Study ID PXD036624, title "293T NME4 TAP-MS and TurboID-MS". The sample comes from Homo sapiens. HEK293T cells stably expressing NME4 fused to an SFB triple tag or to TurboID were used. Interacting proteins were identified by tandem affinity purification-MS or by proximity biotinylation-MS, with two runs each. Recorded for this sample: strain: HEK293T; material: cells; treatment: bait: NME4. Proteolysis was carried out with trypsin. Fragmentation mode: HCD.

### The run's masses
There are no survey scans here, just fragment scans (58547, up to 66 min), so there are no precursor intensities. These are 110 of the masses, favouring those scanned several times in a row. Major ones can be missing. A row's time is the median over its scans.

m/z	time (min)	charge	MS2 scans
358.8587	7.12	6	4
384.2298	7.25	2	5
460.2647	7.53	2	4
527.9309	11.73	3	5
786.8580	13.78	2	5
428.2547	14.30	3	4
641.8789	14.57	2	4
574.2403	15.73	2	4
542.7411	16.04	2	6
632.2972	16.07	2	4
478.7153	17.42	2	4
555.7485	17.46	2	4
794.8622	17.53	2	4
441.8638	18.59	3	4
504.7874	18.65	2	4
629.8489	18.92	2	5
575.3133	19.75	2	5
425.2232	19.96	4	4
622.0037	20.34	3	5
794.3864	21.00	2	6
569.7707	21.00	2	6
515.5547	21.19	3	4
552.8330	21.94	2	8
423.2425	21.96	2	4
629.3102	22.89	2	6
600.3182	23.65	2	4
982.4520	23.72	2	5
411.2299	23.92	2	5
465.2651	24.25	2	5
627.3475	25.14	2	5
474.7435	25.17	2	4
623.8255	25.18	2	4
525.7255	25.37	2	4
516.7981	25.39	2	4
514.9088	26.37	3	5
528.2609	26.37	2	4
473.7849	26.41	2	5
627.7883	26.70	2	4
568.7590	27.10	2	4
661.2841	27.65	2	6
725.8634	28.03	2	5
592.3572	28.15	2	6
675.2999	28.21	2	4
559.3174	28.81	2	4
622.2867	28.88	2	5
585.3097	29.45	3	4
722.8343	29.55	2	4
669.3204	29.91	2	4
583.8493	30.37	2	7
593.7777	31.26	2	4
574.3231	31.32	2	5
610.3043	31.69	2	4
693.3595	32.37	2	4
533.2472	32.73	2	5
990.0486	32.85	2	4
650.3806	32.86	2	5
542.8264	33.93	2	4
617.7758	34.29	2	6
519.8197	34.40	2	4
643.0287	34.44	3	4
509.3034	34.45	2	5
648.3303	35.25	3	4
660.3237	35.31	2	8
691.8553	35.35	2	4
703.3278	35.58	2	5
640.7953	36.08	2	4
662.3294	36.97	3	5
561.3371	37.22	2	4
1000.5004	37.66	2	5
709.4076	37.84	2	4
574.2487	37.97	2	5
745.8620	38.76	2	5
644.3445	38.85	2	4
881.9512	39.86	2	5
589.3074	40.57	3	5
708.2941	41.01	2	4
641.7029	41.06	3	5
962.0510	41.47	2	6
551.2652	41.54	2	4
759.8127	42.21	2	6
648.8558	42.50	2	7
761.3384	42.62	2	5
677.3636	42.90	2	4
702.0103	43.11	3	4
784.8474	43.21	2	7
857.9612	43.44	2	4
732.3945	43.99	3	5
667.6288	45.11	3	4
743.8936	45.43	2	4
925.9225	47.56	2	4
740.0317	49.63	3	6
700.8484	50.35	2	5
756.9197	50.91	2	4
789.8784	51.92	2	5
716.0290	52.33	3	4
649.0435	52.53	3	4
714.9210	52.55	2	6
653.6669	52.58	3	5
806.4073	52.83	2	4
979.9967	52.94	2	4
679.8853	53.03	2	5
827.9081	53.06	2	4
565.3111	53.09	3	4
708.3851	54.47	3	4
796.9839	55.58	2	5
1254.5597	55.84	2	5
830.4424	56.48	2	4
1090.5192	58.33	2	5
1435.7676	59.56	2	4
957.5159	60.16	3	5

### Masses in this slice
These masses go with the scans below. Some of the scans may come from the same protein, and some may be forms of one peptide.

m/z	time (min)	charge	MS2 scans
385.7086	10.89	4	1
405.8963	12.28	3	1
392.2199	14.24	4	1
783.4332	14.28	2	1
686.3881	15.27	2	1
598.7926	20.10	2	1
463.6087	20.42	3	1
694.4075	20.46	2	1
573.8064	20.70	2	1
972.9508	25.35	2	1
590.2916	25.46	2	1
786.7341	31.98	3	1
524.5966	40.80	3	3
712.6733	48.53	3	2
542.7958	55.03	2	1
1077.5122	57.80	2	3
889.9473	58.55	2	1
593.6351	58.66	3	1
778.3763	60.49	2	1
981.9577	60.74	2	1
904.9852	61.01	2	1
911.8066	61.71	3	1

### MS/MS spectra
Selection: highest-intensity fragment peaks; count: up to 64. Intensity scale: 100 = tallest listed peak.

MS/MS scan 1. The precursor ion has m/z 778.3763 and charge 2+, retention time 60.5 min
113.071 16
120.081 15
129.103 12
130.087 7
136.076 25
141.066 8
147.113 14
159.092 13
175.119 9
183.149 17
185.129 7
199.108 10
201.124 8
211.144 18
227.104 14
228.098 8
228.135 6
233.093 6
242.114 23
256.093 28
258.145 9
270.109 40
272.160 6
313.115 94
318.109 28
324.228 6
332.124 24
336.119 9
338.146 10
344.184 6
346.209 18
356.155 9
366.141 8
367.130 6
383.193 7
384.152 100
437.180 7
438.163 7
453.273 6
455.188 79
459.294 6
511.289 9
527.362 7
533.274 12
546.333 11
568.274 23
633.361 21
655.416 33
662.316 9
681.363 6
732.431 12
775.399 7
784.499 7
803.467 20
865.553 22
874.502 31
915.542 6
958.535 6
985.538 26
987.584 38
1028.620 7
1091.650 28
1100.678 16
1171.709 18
Explained peaks: y1 = 147.113, y4 = 533.274, y5 = 662.316, y6 = 775.399, y8 = 985.538, b1 = 141.066, b2 = 270.109, y1-H2O = 129.103, y1-NH3 = 130.087, y2-H2O = 258.145, a1 = 113.071, a2 = 242.114, Imm-W = 159.092
First choice: [Delta:H(2)C(2)]-NEWDPIIEWAEK
Certainty: 0.70

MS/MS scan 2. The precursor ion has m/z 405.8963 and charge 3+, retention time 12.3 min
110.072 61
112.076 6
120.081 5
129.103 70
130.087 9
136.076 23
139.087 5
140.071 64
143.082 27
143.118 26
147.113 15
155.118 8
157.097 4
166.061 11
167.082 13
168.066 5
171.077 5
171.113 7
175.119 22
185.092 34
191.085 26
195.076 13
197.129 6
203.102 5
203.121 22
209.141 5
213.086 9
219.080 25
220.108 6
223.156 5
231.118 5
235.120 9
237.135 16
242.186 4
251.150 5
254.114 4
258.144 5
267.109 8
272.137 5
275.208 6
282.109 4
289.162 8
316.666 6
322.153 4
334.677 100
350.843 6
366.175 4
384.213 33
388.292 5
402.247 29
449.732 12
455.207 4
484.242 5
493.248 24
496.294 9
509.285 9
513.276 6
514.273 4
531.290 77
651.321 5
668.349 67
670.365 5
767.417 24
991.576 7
Explained peaks: y1 = 147.113, y2 = 275.208, y3 = 388.292, b2 = 185.092, b3 = 322.153, y1-H2O = 129.103, y1-NH3 = 130.087, b2-H2O = 167.082, a2 = 157.097, Imm-H = 110.072, Imm-Y = 136.076
First choice: SPHIETYLKK
Certainty: 0.99
Probable second peptide in the scan: ETSMVHELNR [z=3] - y1 = 175.119, y2 = 289.162, y3 = 402.247, y4 = 531.290, y5 = 668.349, y6 = 767.417

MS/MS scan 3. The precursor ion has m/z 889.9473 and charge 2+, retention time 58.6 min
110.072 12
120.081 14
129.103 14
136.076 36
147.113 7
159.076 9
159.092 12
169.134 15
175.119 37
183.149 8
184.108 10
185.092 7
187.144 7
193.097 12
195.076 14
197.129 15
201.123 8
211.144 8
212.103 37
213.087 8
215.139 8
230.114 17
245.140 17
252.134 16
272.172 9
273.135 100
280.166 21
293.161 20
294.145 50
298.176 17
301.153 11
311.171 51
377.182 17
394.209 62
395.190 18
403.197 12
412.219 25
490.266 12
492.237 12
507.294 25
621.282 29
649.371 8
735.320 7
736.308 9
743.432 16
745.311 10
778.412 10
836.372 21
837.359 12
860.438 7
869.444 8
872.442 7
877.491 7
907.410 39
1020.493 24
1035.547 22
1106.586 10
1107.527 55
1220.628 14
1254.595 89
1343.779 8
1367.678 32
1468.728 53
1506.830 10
Explained peaks: y1 = 175.119, y3 = 492.237, y4 = 621.282, y5 = 735.320, y6 = 836.372, y7 = 907.410, y8 = 1020.493, y9 = 1107.527, y10 = 1254.595, y11 = 1367.678, y12 = 1468.728, b2 = 212.103, b3 = 311.171, b4 = 412.219, b2-NH3 = 195.076, b3-H2O = 293.161, b3-NH3 = 294.145, b4-H2O = 394.209, b4-NH3 = 395.190, b5-H2O = 507.294, a2 = 184.108, internal PV-CO = 169.134, internal TI-CO = 187.144, internal PV = 197.129, internal VT = 201.123, internal TI = 215.139, internal PVT-H2O = 280.166, internal PVT = 298.176, Imm-F = 120.081, Imm-W = 159.092
First choice: NPVTIFSLATNEMWR
Certainty: 0.99

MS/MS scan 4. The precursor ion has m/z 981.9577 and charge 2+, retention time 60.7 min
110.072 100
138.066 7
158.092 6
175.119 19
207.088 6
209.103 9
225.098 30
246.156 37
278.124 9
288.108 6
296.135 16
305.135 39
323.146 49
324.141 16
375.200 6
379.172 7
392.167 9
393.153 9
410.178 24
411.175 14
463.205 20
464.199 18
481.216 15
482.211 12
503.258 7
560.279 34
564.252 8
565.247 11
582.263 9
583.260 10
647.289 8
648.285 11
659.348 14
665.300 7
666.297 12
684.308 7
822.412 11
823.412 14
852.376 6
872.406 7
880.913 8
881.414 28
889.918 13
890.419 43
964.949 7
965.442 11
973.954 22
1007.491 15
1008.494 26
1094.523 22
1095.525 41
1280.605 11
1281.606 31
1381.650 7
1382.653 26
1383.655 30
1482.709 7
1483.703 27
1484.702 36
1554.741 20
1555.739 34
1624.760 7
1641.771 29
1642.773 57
Explained peaks: y1 = 175.119, y2 = 246.156, y3 = 375.200, y5 = 503.258, y6 = 560.279, y7 = 659.348, y8 = 822.412, y10 = 1007.491, y11 = 1094.523, y12 = 1280.605, y13 = 1381.650, y14 = 1482.709, b3 = 323.146, b4 = 410.178, b5 = 481.216, b6 = 582.263, b3-H2O = 305.135, b4-H2O = 392.167, b4-NH3 = 393.153, b5-H2O = 463.205, b6-H2O = 564.252, b7-H2O = 665.300, a2 = 158.092, internal HS-H2O = 207.088, internal AH = 209.103, internal HS = 225.098, internal AHS-H2O = 278.124, internal AHS = 296.135, Imm-H = 110.072
First choice: NAHSATTWSGQYVGGAEAR
Certainty: 0.99

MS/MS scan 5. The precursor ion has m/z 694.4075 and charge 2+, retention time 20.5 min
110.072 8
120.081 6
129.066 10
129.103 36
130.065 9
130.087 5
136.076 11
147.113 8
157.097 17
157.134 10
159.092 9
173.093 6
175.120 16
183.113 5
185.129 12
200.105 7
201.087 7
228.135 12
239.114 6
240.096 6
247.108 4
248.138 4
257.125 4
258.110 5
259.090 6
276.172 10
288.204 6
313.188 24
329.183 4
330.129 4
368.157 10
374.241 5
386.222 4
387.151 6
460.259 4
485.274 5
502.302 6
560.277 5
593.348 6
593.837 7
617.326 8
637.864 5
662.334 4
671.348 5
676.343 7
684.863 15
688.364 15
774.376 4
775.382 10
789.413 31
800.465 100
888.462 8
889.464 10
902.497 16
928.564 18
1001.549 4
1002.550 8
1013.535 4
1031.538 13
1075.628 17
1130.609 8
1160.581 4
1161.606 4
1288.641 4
Explained peaks: y1 = 175.120, y2 = 288.204, y7 = 800.465, y8 = 928.564, y9 = 1075.628, y11 2+ = 637.864, b2 = 185.129, b3 = 313.188, b4 = 460.259, y10-NH3 2+ = 593.837, a2 = 157.134, internal SQI = 329.183, Imm-F = 120.081
First choice: LAQFKPSSQILR
Certainty: 0.99
Probable second peptide in the scan: VGAEELTADQNLK [z=2] - y1 = 147.113, b2 = 157.097, b3 = 228.135, y3 = 374.241, y4 = 502.302, y5 = 617.326, y6 = 688.364, y7 = 789.413, y8 = 902.497, y9 = 1031.538, y10 = 1160.581, y12 = 1288.641

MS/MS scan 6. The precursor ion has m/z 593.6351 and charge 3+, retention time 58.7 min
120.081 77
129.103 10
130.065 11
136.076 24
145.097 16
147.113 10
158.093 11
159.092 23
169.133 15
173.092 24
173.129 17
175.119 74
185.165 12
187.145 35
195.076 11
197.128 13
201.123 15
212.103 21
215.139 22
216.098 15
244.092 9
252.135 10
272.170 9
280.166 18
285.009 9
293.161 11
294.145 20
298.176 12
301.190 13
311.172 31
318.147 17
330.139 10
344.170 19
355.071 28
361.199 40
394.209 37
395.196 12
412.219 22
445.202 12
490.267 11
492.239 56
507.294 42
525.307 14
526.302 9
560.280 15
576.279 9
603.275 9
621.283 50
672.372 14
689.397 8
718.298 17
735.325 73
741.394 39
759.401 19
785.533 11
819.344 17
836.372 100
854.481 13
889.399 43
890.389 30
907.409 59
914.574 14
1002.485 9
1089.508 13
Same neutral mass as scan 3, in a different charge state and at about the same time. Recurring here: scan 3's b3, b4, y1, y3, y4, y5, y6 and y7.
Explained peaks: y1 = 175.119, y2 = 361.199, y3 = 492.239, y4 = 621.283, y5 = 735.325, y6 = 836.372, y7 = 907.409, b2 = 212.103, b3 = 311.172, b4 = 412.219, b5 = 525.307, b6 = 672.372, b7 = 759.401, y1-NH3 = 158.093, y2-NH3 = 344.170, y4-H2O = 603.275, y5-NH3 = 718.298, y6-NH3 = 819.344, y7-H2O = 889.399, y7-NH3 = 890.389, y7-H2O 2+ = 445.202, y8-H2O = 1002.485, y9-H2O = 1089.508, b2-NH3 = 195.076, b3-H2O = 293.161, b3-NH3 = 294.145, b4-H2O = 394.209, b4-NH3 = 395.196, b5-H2O = 507.294, b7-H2O = 741.394, b8-H2O = 854.481, internal AT-CO = 145.097, internal PV-CO = 169.133, internal AT = 173.092, internal VT-CO = 173.129, internal TI-CO = 187.145, internal PV = 197.128, internal VT = 201.123, internal TI = 215.139, internal TN = 216.098, internal NE = 244.092, internal PVT-H2O = 280.166, internal PVT = 298.176, Imm-F = 120.081, Imm-W = 159.092
First choice: NPVTIFSLATNEMWR
Certainty: 0.98

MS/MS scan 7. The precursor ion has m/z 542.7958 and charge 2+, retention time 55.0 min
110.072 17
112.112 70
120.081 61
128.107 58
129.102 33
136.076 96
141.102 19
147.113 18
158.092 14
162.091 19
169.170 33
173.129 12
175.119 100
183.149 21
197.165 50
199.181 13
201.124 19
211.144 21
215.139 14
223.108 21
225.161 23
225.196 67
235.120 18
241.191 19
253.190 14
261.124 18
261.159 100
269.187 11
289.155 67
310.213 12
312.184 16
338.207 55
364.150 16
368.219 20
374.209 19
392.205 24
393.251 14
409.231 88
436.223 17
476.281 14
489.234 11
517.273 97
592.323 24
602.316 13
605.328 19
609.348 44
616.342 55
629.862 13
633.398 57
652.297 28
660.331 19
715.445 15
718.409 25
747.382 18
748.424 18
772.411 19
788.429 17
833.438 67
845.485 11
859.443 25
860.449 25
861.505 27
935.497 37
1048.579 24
Explained peaks: y1 = 175.119, y5 = 517.273, y6 = 616.342, y7 = 747.382, b3 = 338.207, y1-NH3 = 158.092, a3 = 310.213
First choice: [Gln->pyro-Glu]-QLLMVGGLDR
Certainty: 0.99

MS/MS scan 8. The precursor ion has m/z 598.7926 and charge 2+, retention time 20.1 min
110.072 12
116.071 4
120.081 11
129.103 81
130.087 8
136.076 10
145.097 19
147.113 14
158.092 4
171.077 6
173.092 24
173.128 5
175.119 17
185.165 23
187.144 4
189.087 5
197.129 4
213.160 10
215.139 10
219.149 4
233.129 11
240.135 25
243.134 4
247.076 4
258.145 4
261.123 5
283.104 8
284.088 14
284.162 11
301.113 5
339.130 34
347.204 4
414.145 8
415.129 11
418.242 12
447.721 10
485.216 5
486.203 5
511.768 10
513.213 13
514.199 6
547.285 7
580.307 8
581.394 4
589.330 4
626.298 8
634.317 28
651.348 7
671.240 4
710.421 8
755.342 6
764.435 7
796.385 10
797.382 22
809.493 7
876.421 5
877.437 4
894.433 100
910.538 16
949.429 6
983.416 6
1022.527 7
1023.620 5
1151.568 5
Explained peaks: -
First choice: unknown

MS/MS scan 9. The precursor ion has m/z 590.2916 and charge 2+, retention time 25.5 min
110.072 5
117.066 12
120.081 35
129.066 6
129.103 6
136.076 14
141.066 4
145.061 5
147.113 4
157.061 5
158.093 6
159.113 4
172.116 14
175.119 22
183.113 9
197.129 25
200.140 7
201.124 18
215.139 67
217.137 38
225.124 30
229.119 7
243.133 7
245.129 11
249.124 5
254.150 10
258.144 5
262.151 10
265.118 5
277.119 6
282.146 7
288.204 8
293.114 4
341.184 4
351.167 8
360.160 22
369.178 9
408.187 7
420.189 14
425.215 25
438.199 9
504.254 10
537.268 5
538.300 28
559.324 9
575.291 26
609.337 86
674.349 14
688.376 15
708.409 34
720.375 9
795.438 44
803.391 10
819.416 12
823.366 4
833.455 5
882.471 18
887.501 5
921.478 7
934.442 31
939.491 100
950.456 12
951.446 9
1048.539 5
Explained peaks: y1 = 175.119, y5 = 504.254, y6 = 575.291, y7 = 688.376, y8 = 819.416, y9 = 934.442, b2 = 245.129, b3 = 360.160, y1-NH3 = 158.093, a2 = 217.137
First choice: MIDMLAANSGR isolated at M+1
Certainty: 0.90

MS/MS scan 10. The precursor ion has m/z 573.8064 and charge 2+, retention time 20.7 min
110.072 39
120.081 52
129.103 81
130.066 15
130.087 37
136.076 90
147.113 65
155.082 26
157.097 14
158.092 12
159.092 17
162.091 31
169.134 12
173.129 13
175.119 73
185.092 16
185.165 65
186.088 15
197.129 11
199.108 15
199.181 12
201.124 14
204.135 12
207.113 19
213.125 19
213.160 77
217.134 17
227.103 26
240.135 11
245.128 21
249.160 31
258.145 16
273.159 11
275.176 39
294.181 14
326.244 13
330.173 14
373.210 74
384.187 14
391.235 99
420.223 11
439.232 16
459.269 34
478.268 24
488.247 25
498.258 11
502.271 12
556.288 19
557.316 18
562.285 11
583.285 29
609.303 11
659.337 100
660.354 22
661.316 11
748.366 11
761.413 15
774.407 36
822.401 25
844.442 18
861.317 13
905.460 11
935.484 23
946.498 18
Explained peaks: y1 = 147.113, y3 = 373.210, y7 = 844.442, b6 = 774.407, y1-H2O = 129.103, y1-NH3 = 130.087, y2-H2O = 258.145, a2 = 275.176, Imm-Y = 136.076
First choice: [Delta:H(2)C(2)]-LYDKIDPEK
Certainty: 0.35

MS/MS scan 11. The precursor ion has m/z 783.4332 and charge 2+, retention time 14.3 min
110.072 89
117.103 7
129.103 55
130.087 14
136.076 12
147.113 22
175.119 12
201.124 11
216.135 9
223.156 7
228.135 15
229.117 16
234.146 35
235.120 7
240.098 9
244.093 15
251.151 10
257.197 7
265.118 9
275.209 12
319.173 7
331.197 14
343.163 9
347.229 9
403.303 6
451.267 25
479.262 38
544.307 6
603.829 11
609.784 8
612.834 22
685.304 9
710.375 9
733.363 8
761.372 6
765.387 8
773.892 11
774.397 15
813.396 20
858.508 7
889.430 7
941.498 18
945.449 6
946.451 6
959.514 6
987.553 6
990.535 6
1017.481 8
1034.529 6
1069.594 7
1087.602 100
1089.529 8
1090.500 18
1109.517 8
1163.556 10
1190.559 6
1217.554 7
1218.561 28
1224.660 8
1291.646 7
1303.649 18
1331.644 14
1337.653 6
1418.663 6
Explained peaks: y1 = 147.113, y2 = 275.209, y3 = 403.303, y8 = 990.535, y9 = 1087.602, y9 2+ = 544.307, y10 = 1224.660, y10 2+ = 612.834, b2 = 229.117, b4 = 479.262, b9 = 1034.529, b10 = 1163.556, b11 = 1291.646, b12 2+ = 710.375, y1-H2O = 129.103, y1-NH3 = 130.087, y2-H2O = 257.197, y9-H2O = 1069.594, y10-H2O 2+ = 603.829, a2 = 201.124, a4 = 451.267, internal LH-CO = 223.156, internal HP = 235.120, internal LH = 251.151, internal PSLEEE = 685.304, Imm-H = 110.072
First choice: DLLHPSLEEEKKK
Certainty: 0.99

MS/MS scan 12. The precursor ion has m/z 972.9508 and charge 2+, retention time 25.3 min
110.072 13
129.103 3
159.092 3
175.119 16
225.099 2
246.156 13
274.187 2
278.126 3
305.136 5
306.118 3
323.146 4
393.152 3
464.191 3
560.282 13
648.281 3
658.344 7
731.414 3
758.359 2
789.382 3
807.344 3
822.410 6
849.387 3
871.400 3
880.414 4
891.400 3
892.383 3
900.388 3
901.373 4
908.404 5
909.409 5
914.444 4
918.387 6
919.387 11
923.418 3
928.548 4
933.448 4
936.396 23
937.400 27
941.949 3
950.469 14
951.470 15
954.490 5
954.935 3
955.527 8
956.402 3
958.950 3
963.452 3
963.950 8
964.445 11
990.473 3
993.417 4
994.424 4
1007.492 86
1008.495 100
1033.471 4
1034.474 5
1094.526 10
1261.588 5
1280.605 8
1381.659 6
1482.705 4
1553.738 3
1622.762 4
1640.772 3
Explained peaks: -
First choice: no confident match

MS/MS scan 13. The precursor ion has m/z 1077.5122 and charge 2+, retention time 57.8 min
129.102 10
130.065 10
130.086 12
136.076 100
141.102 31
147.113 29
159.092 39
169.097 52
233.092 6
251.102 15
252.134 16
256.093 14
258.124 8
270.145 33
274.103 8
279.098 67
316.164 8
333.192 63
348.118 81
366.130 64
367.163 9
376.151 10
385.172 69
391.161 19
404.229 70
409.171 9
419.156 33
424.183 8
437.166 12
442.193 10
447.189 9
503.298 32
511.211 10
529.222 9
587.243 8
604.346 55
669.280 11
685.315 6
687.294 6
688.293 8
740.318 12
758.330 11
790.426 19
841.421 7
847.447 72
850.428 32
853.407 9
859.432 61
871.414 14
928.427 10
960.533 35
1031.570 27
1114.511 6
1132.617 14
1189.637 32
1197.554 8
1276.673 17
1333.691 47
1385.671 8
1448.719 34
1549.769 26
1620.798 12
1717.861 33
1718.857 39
Explained peaks: y1 = 147.113, y2 = 333.192, y3 = 404.229, y4 = 503.298, y5 = 604.346, y6 = 790.426, y7 = 847.447, y8 = 960.533, y9 = 1031.570, y10 = 1132.617, y11 = 1189.637, y12 = 1276.673, y13 = 1333.691, y14 = 1448.719, y15 = 1549.769, y16 = 1620.798, y17 = 1717.861, y17 2+ = 859.432, b2 = 279.098, b3 = 366.130, b4 = 437.166, y1-H2O = 129.102, y1-NH3 = 130.086, y2-NH3 = 316.164, y17-H2O 2+ = 850.428, b3-H2O = 348.118, b4-H2O = 419.156, b6-H2O = 587.243, b7-H2O = 688.293, a2 = 251.102, a4 = 409.171, internal AP-CO = 141.102, internal AP = 169.097, internal PAT-H2O = 252.134, internal DSA-H2O = 256.093, internal AW = 258.124, internal PAT = 270.145, internal DSA = 274.103, internal PATD = 385.172, internal PATDG = 442.193, internal PATDGS = 529.222, Imm-Y = 136.076, Imm-W = 159.092, y17 isotope = 1718.857
First choice: YDSAPATDGSGTALGWTVAWK
Certainty: 0.99

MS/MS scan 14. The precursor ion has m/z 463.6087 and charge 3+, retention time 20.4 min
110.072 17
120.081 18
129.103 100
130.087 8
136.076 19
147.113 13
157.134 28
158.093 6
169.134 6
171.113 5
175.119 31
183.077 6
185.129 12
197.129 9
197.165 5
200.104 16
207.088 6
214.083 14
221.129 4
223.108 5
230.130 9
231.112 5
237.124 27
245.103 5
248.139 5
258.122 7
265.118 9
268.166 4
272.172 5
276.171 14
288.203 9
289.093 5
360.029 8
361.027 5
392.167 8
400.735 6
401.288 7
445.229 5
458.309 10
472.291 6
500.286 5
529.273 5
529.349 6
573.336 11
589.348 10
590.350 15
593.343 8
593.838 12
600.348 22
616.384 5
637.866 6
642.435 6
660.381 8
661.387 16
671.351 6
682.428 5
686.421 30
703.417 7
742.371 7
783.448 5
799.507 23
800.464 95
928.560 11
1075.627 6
Explained peaks: y1 = 175.119, y2 = 288.203, y3 = 401.288, y4 = 529.349, y5 = 616.384, y6 = 703.417, y7 = 800.464, y7 2+ = 400.735, y8 = 928.560, y9 = 1075.627, y11 2+ = 637.866, b2 = 185.129, y1-NH3 = 158.093, y10-H2O 2+ = 593.343, y10-NH3 2+ = 593.838, a2 = 157.134, Imm-F = 120.081
First choice: LAQFKPSSQILR isolated at M+1
Certainty: 0.99

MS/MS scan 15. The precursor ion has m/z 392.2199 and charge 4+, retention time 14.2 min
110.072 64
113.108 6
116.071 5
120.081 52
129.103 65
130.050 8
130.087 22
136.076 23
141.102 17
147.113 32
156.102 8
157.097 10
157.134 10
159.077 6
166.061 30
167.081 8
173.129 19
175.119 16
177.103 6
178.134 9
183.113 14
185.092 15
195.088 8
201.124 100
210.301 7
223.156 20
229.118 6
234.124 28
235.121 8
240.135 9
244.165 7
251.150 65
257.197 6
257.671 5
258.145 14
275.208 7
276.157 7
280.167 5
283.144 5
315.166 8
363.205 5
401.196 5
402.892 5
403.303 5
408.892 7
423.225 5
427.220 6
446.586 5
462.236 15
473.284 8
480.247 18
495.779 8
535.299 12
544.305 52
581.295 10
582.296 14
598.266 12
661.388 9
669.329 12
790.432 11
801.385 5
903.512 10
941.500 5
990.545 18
Same neutral mass as scan 11, in a different charge state and at about the same time. Shared peaks include that scan's b2, y1, y2, y3, y8 and y9 2+.
Explained peaks: y1 = 147.113, y2 = 275.208, y3 = 403.303, y5 = 661.388, y6 = 790.432, y7 = 903.512, y8 = 990.545, y8 2+ = 495.779, y9 2+ = 544.305, y9 3+ = 363.205, y10 3+ = 408.892, y11 3+ = 446.586, b2 = 229.118, b4 2+ = 240.135, y1-H2O = 129.103, y1-NH3 = 130.087, y2-H2O = 257.197, y4-H2O 2+ = 257.671, y9-H2O 2+ = 535.299, a2 = 201.124, internal PSLE = 427.220, Imm-H = 110.072
First choice: DLLHPSLEEEKKK
Certainty: 0.99
Probable second peptide in the scan: KGEFETGFEK [z=3] - y2 = 276.157, b3 = 315.166, y3 = 423.225, b4 = 462.236, y4 = 480.247, y5 = 581.295

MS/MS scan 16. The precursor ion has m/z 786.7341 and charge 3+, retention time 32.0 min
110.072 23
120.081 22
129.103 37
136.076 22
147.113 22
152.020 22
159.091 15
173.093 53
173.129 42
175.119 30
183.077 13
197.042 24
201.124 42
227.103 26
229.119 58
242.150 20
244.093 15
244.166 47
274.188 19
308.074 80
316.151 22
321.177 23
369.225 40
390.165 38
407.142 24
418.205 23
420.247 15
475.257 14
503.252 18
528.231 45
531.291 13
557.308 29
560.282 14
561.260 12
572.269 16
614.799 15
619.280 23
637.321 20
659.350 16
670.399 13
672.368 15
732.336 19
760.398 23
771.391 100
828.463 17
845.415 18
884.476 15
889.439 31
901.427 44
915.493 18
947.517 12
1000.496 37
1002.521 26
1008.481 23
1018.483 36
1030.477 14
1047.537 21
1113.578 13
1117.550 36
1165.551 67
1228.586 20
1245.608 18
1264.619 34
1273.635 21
Explained peaks: y1 = 147.113, y3 = 321.177, y4 = 420.247, y5 = 557.308, y8 = 828.463, y9 = 915.493, y10 = 1002.521, y11 = 1117.550, y12 = 1245.608, b2 = 201.124, b3 = 316.151, b8 = 901.427, b9 = 1000.496, b10 = 1113.578, y1-H2O = 129.103, y12-NH3 = 1228.586, y12-NH3 2+ = 614.799, a2 = 173.129, Imm-H = 110.072
First choice: SLDLKDNDVIQDSSSALHVSSK
Certainty: 0.99
Probable second peptide in the scan: VEAPEYIPISDDPK [z=2] - b2 = 229.119, y2 = 244.166, y7 = 771.391, y8 = 884.476, y9 = 1047.537, y11 = 1273.635

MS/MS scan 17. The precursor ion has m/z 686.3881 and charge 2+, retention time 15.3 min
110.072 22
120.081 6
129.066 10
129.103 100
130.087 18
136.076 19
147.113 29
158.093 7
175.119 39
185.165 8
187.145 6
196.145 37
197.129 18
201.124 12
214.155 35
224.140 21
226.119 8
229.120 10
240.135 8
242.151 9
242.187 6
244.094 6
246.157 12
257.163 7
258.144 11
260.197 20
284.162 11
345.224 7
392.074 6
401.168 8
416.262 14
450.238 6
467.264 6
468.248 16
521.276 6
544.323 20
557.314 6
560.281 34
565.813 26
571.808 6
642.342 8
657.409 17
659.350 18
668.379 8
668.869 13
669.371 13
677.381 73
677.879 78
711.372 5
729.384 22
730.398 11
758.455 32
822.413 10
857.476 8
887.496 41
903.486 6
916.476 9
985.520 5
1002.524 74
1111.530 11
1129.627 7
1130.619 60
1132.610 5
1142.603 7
Explained peaks: y1 = 175.119, y3 = 345.224, y4 = 416.262, y5 = 544.323, y6 = 657.409, y7 = 758.455, y8 = 887.496, y9 = 1002.524, y10 = 1130.619, y10 2+ = 565.813, b2 = 242.151, y1-NH3 = 158.093, y2-NH3 = 257.163, b2-H2O = 224.140, b4-H2O = 467.264, b4-NH3 = 468.248, a2 = 214.155, prec-H2O 2+ = 677.381, internal IK = 242.187, prec-H2O 2+ isotope = 677.879
First choice: QIKDETLQAAVR
Certainty: 0.90

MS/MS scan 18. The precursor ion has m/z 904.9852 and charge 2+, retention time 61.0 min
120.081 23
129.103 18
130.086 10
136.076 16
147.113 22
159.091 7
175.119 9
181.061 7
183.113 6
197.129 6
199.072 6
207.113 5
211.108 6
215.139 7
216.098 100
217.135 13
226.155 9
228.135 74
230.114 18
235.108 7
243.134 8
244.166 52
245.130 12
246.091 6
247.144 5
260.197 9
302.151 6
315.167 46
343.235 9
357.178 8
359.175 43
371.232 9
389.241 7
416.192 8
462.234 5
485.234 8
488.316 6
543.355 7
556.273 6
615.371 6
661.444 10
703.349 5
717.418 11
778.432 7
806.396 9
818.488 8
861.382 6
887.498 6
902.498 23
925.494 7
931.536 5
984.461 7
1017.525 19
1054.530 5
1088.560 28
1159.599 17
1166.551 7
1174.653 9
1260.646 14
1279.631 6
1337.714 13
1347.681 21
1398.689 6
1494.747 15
Explained peaks: y1 = 147.113, y2 = 244.166, y3 = 343.235, y5 = 543.355, y7 = 818.488, y10 = 1174.653, y11 = 1337.714, b2 = 228.135, b3 = 359.175, y1-H2O = 129.103, y1-NH3 = 130.086, y2-H2O = 226.155, b2-NH3 = 211.108, b7-NH3 = 861.382, internal NEL = 357.178, Imm-F = 120.081, Imm-Y = 136.076
First choice: INMLYNELFQSLVPK
Certainty: 0.99

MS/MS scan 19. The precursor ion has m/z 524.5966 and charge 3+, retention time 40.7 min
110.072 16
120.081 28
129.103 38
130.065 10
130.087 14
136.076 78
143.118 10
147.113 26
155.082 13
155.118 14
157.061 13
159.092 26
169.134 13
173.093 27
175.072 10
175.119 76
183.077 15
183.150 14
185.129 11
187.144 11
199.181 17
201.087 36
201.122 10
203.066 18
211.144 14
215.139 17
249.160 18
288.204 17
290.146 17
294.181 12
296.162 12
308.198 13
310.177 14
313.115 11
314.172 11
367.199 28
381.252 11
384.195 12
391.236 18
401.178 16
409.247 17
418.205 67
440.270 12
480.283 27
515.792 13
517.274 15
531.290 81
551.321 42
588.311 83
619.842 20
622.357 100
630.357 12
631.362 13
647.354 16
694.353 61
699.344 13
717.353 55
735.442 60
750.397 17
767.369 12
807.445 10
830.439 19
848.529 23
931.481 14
Explained peaks: y1 = 175.119, y2 = 290.146, y3 = 418.205, y4 = 531.290, y5 = 588.311, y6 = 717.353, y7 = 830.439, y8 = 931.481, y11 2+ = 619.842, b2 = 203.066, y3-NH3 = 401.178, y6-H2O = 699.344, a2 = 175.072, internal PPL = 308.198, internal PPLT = 409.247
First choice: SDMPPLTLEGIQDR
Certainty: 0.99

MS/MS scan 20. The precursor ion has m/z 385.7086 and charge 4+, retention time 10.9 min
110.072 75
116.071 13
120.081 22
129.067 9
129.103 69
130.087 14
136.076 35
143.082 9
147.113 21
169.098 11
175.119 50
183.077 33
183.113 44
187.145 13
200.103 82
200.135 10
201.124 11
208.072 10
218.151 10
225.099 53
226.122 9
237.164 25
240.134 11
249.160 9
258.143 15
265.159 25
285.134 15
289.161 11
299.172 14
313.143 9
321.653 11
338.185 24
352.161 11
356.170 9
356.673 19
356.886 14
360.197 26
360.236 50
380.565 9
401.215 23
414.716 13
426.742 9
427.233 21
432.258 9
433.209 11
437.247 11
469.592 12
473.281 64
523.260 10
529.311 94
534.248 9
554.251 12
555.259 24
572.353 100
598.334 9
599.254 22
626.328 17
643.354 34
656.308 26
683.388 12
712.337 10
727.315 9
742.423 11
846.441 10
Explained peaks: y1 = 175.119, y3 = 360.236, y4 2+ = 237.164, y7 = 846.441, b2 = 225.099, b3 = 338.185, y7-H2O 2+ = 414.716, Imm-H = 110.072
First choice: SHIIDKEEDIGKR
Certainty: 0.99
Probable second peptide in the scan: AFHNEAQVNPERK [z=4] - y1 = 147.113, b3 = 356.170, y3 = 432.258, y4 = 529.311, b5 = 599.254, y5 = 643.354, y6 = 742.423

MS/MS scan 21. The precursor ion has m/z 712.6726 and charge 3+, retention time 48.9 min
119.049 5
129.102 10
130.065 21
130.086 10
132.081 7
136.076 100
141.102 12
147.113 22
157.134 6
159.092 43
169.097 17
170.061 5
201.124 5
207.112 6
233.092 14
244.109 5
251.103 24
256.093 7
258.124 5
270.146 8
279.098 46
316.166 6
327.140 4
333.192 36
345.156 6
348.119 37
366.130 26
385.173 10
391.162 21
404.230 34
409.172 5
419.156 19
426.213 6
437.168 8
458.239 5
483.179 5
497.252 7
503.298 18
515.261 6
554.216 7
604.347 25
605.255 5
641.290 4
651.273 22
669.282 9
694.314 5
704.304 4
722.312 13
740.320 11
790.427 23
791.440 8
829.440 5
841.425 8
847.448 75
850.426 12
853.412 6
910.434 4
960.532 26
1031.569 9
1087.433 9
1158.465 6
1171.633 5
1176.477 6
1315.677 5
Explained peaks: y1 = 147.113, y2 = 333.192, y3 = 404.230, y4 = 503.298, y5 = 604.347, y6 = 790.427, y7 = 847.448, y8 = 960.532, y9 = 1031.569, y11 = 1171.633, y13 = 1315.677, y17 2+ = 850.426, b2 = 279.098, b3 = 366.130, b4 = 437.168, b6 = 605.255, b13 = 1176.477, y1-H2O = 129.102, y1-NH3 = 130.086, y2-NH3 = 316.166, y7-H2O = 829.440, y17-H2O 2+ = 841.425, b3-H2O = 348.119, b4-H2O = 419.156, b12-H2O = 1087.433, b13-H2O = 1158.465, a2 = 251.103, a4 = 409.172, internal AP-CO = 141.102, internal AP = 169.097, internal TV = 201.124, internal GW = 244.109, internal AW = 258.124, internal PAT = 270.146, internal GWT = 345.156, internal PATD = 385.173, internal LGWT = 458.239, Imm-Y = 136.076, Imm-W = 159.092
First choice: YDSAPATDGSGT[Dehydrated]ALGWTVAWK
Certainty: 0.50
Lower-ranked matches: YDSAPATDGS[Dehydrated]GTALGWTVAWK [0.20]; YDSAPAT[Dehydrated]DGSGTALGWTVAWK [0.10]; YDSAPATD[Dehydrated]GSGTALGWTVAWK [0.10]

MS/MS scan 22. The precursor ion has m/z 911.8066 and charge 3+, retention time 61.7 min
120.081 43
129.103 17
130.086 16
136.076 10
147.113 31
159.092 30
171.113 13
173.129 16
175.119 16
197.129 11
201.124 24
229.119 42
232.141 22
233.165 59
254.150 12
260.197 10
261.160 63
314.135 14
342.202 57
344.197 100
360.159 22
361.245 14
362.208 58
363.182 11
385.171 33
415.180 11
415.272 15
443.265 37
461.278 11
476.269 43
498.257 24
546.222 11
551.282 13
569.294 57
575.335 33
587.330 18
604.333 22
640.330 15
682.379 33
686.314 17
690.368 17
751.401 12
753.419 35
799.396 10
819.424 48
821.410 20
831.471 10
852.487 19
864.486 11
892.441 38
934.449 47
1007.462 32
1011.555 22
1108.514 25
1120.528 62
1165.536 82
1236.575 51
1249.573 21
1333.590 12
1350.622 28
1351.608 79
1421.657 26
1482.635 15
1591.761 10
Explained peaks: y1 = 147.113, y2 = 260.197, y3 = 361.245, y4 = 476.269, y5 = 604.333, y7 = 819.424, y8 = 934.449, y9 = 1120.528, y10 = 1249.573, y11 = 1350.622, y12 = 1421.657, y14 = 1591.761, b2 = 261.160, b3 = 362.208, b4 = 461.278, y1-H2O = 129.103, y1-NH3 = 130.086, y11-NH3 = 1333.590, b3-H2O = 344.197, b4-H2O = 443.265, b10-H2O = 1011.555, a2 = 233.165, internal AV = 171.113, internal TV-CO = 173.129, internal VP = 197.129, internal TV = 201.124, internal PSE = 314.135, internal PSEA = 385.171, internal PSEAL = 498.257, internal PSEALA = 569.294, Imm-F = 120.081, Imm-W = 159.092
First choice: LFTVPSEALAIAVATEWDSQQDTIK
Certainty: 0.99
Probable second peptide in the scan: LDLMDAGTDAMDVLMGR [z=2] - y1 = 175.119, b2 = 229.119, y2 = 232.141, b3 = 342.202, y3 = 363.182, y5 = 575.335, y8 = 892.441, y9 = 1007.462, y10 = 1108.514, y11 = 1165.536, y12 = 1236.575, y13 = 1351.608, y14 = 1482.635

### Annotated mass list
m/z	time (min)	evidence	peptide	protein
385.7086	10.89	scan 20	SHIIDKEEDIGKR	PNPLA8
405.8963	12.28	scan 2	SPHIETYLKK	GNL2
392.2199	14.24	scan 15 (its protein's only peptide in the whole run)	DLLHPSLEEEKKK	RPS27L (rests on one peptide)
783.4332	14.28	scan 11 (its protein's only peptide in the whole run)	DLLHPSLEEEKKK	RPS27L (rests on one peptide)
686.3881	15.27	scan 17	QIKDETLQAAVR	PNPLA8
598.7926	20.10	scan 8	unknown	-
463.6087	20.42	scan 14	LAQFKPSSQILR isolated at M+1	PNPLA8
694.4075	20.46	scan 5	LAQFKPSSQILR	PNPLA8
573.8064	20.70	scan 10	[Delta:H(2)C(2)]-LYDKIDPEK (only a guess)	NDUFAB1, if the peptide is right
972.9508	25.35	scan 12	unknown	-
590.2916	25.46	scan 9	MIDMLAANSGR isolated at M+1	DDX46
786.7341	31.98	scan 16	SLDLKDNDVIQDSSSALHVSSK	ZFYVE16
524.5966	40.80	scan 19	SDMPPLTLEGIQDR	NDUFAB1
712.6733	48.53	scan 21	YDSAPATDGSGT[Dehydrated]ALGWTVAWK (site uncertain)	Streptavidin (P22629) of Streptomyces avidinii, a contaminant
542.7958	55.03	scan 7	[Gln->pyro-Glu]-QLLMVGGLDR	DARS2
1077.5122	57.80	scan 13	YDSAPATDGSGTALGWTVAWK	Streptavidin (P22629) of Streptomyces avidinii, a contaminant
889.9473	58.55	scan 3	NPVTIFSLATNEMWR	SSBP1
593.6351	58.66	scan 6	NPVTIFSLATNEMWR	SSBP1
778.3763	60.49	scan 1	[Delta:H(2)C(2)]-NEWDPIIEWAEK (uncertain)	ATPAF2, if the peptide is right
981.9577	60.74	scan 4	NAHSATTWSGQYVGGAEAR	Streptavidin (P22629) of Streptomyces avidinii, a contaminant
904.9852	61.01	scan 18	INMLYNELFQSLVPK	MTRF1
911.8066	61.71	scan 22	LFTVPSEALAIAVATEWDSQQDTIK	ATPAF2

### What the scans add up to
- Scans 4, 13 and 21: 2 peptides of Streptavidin (P22629, Streptomyces avidinii), a common contaminant. These scans cover residues 84-104 and 109-127 of its 183 residues.
- Scans 5, 14, 17 and 20: 3 peptides of Calcium-independent phospholipase A2-gamma (PNPLA8, Q9NP80). These scans cover residues 126-137, 175-187 and 414-425 of its 782 residues.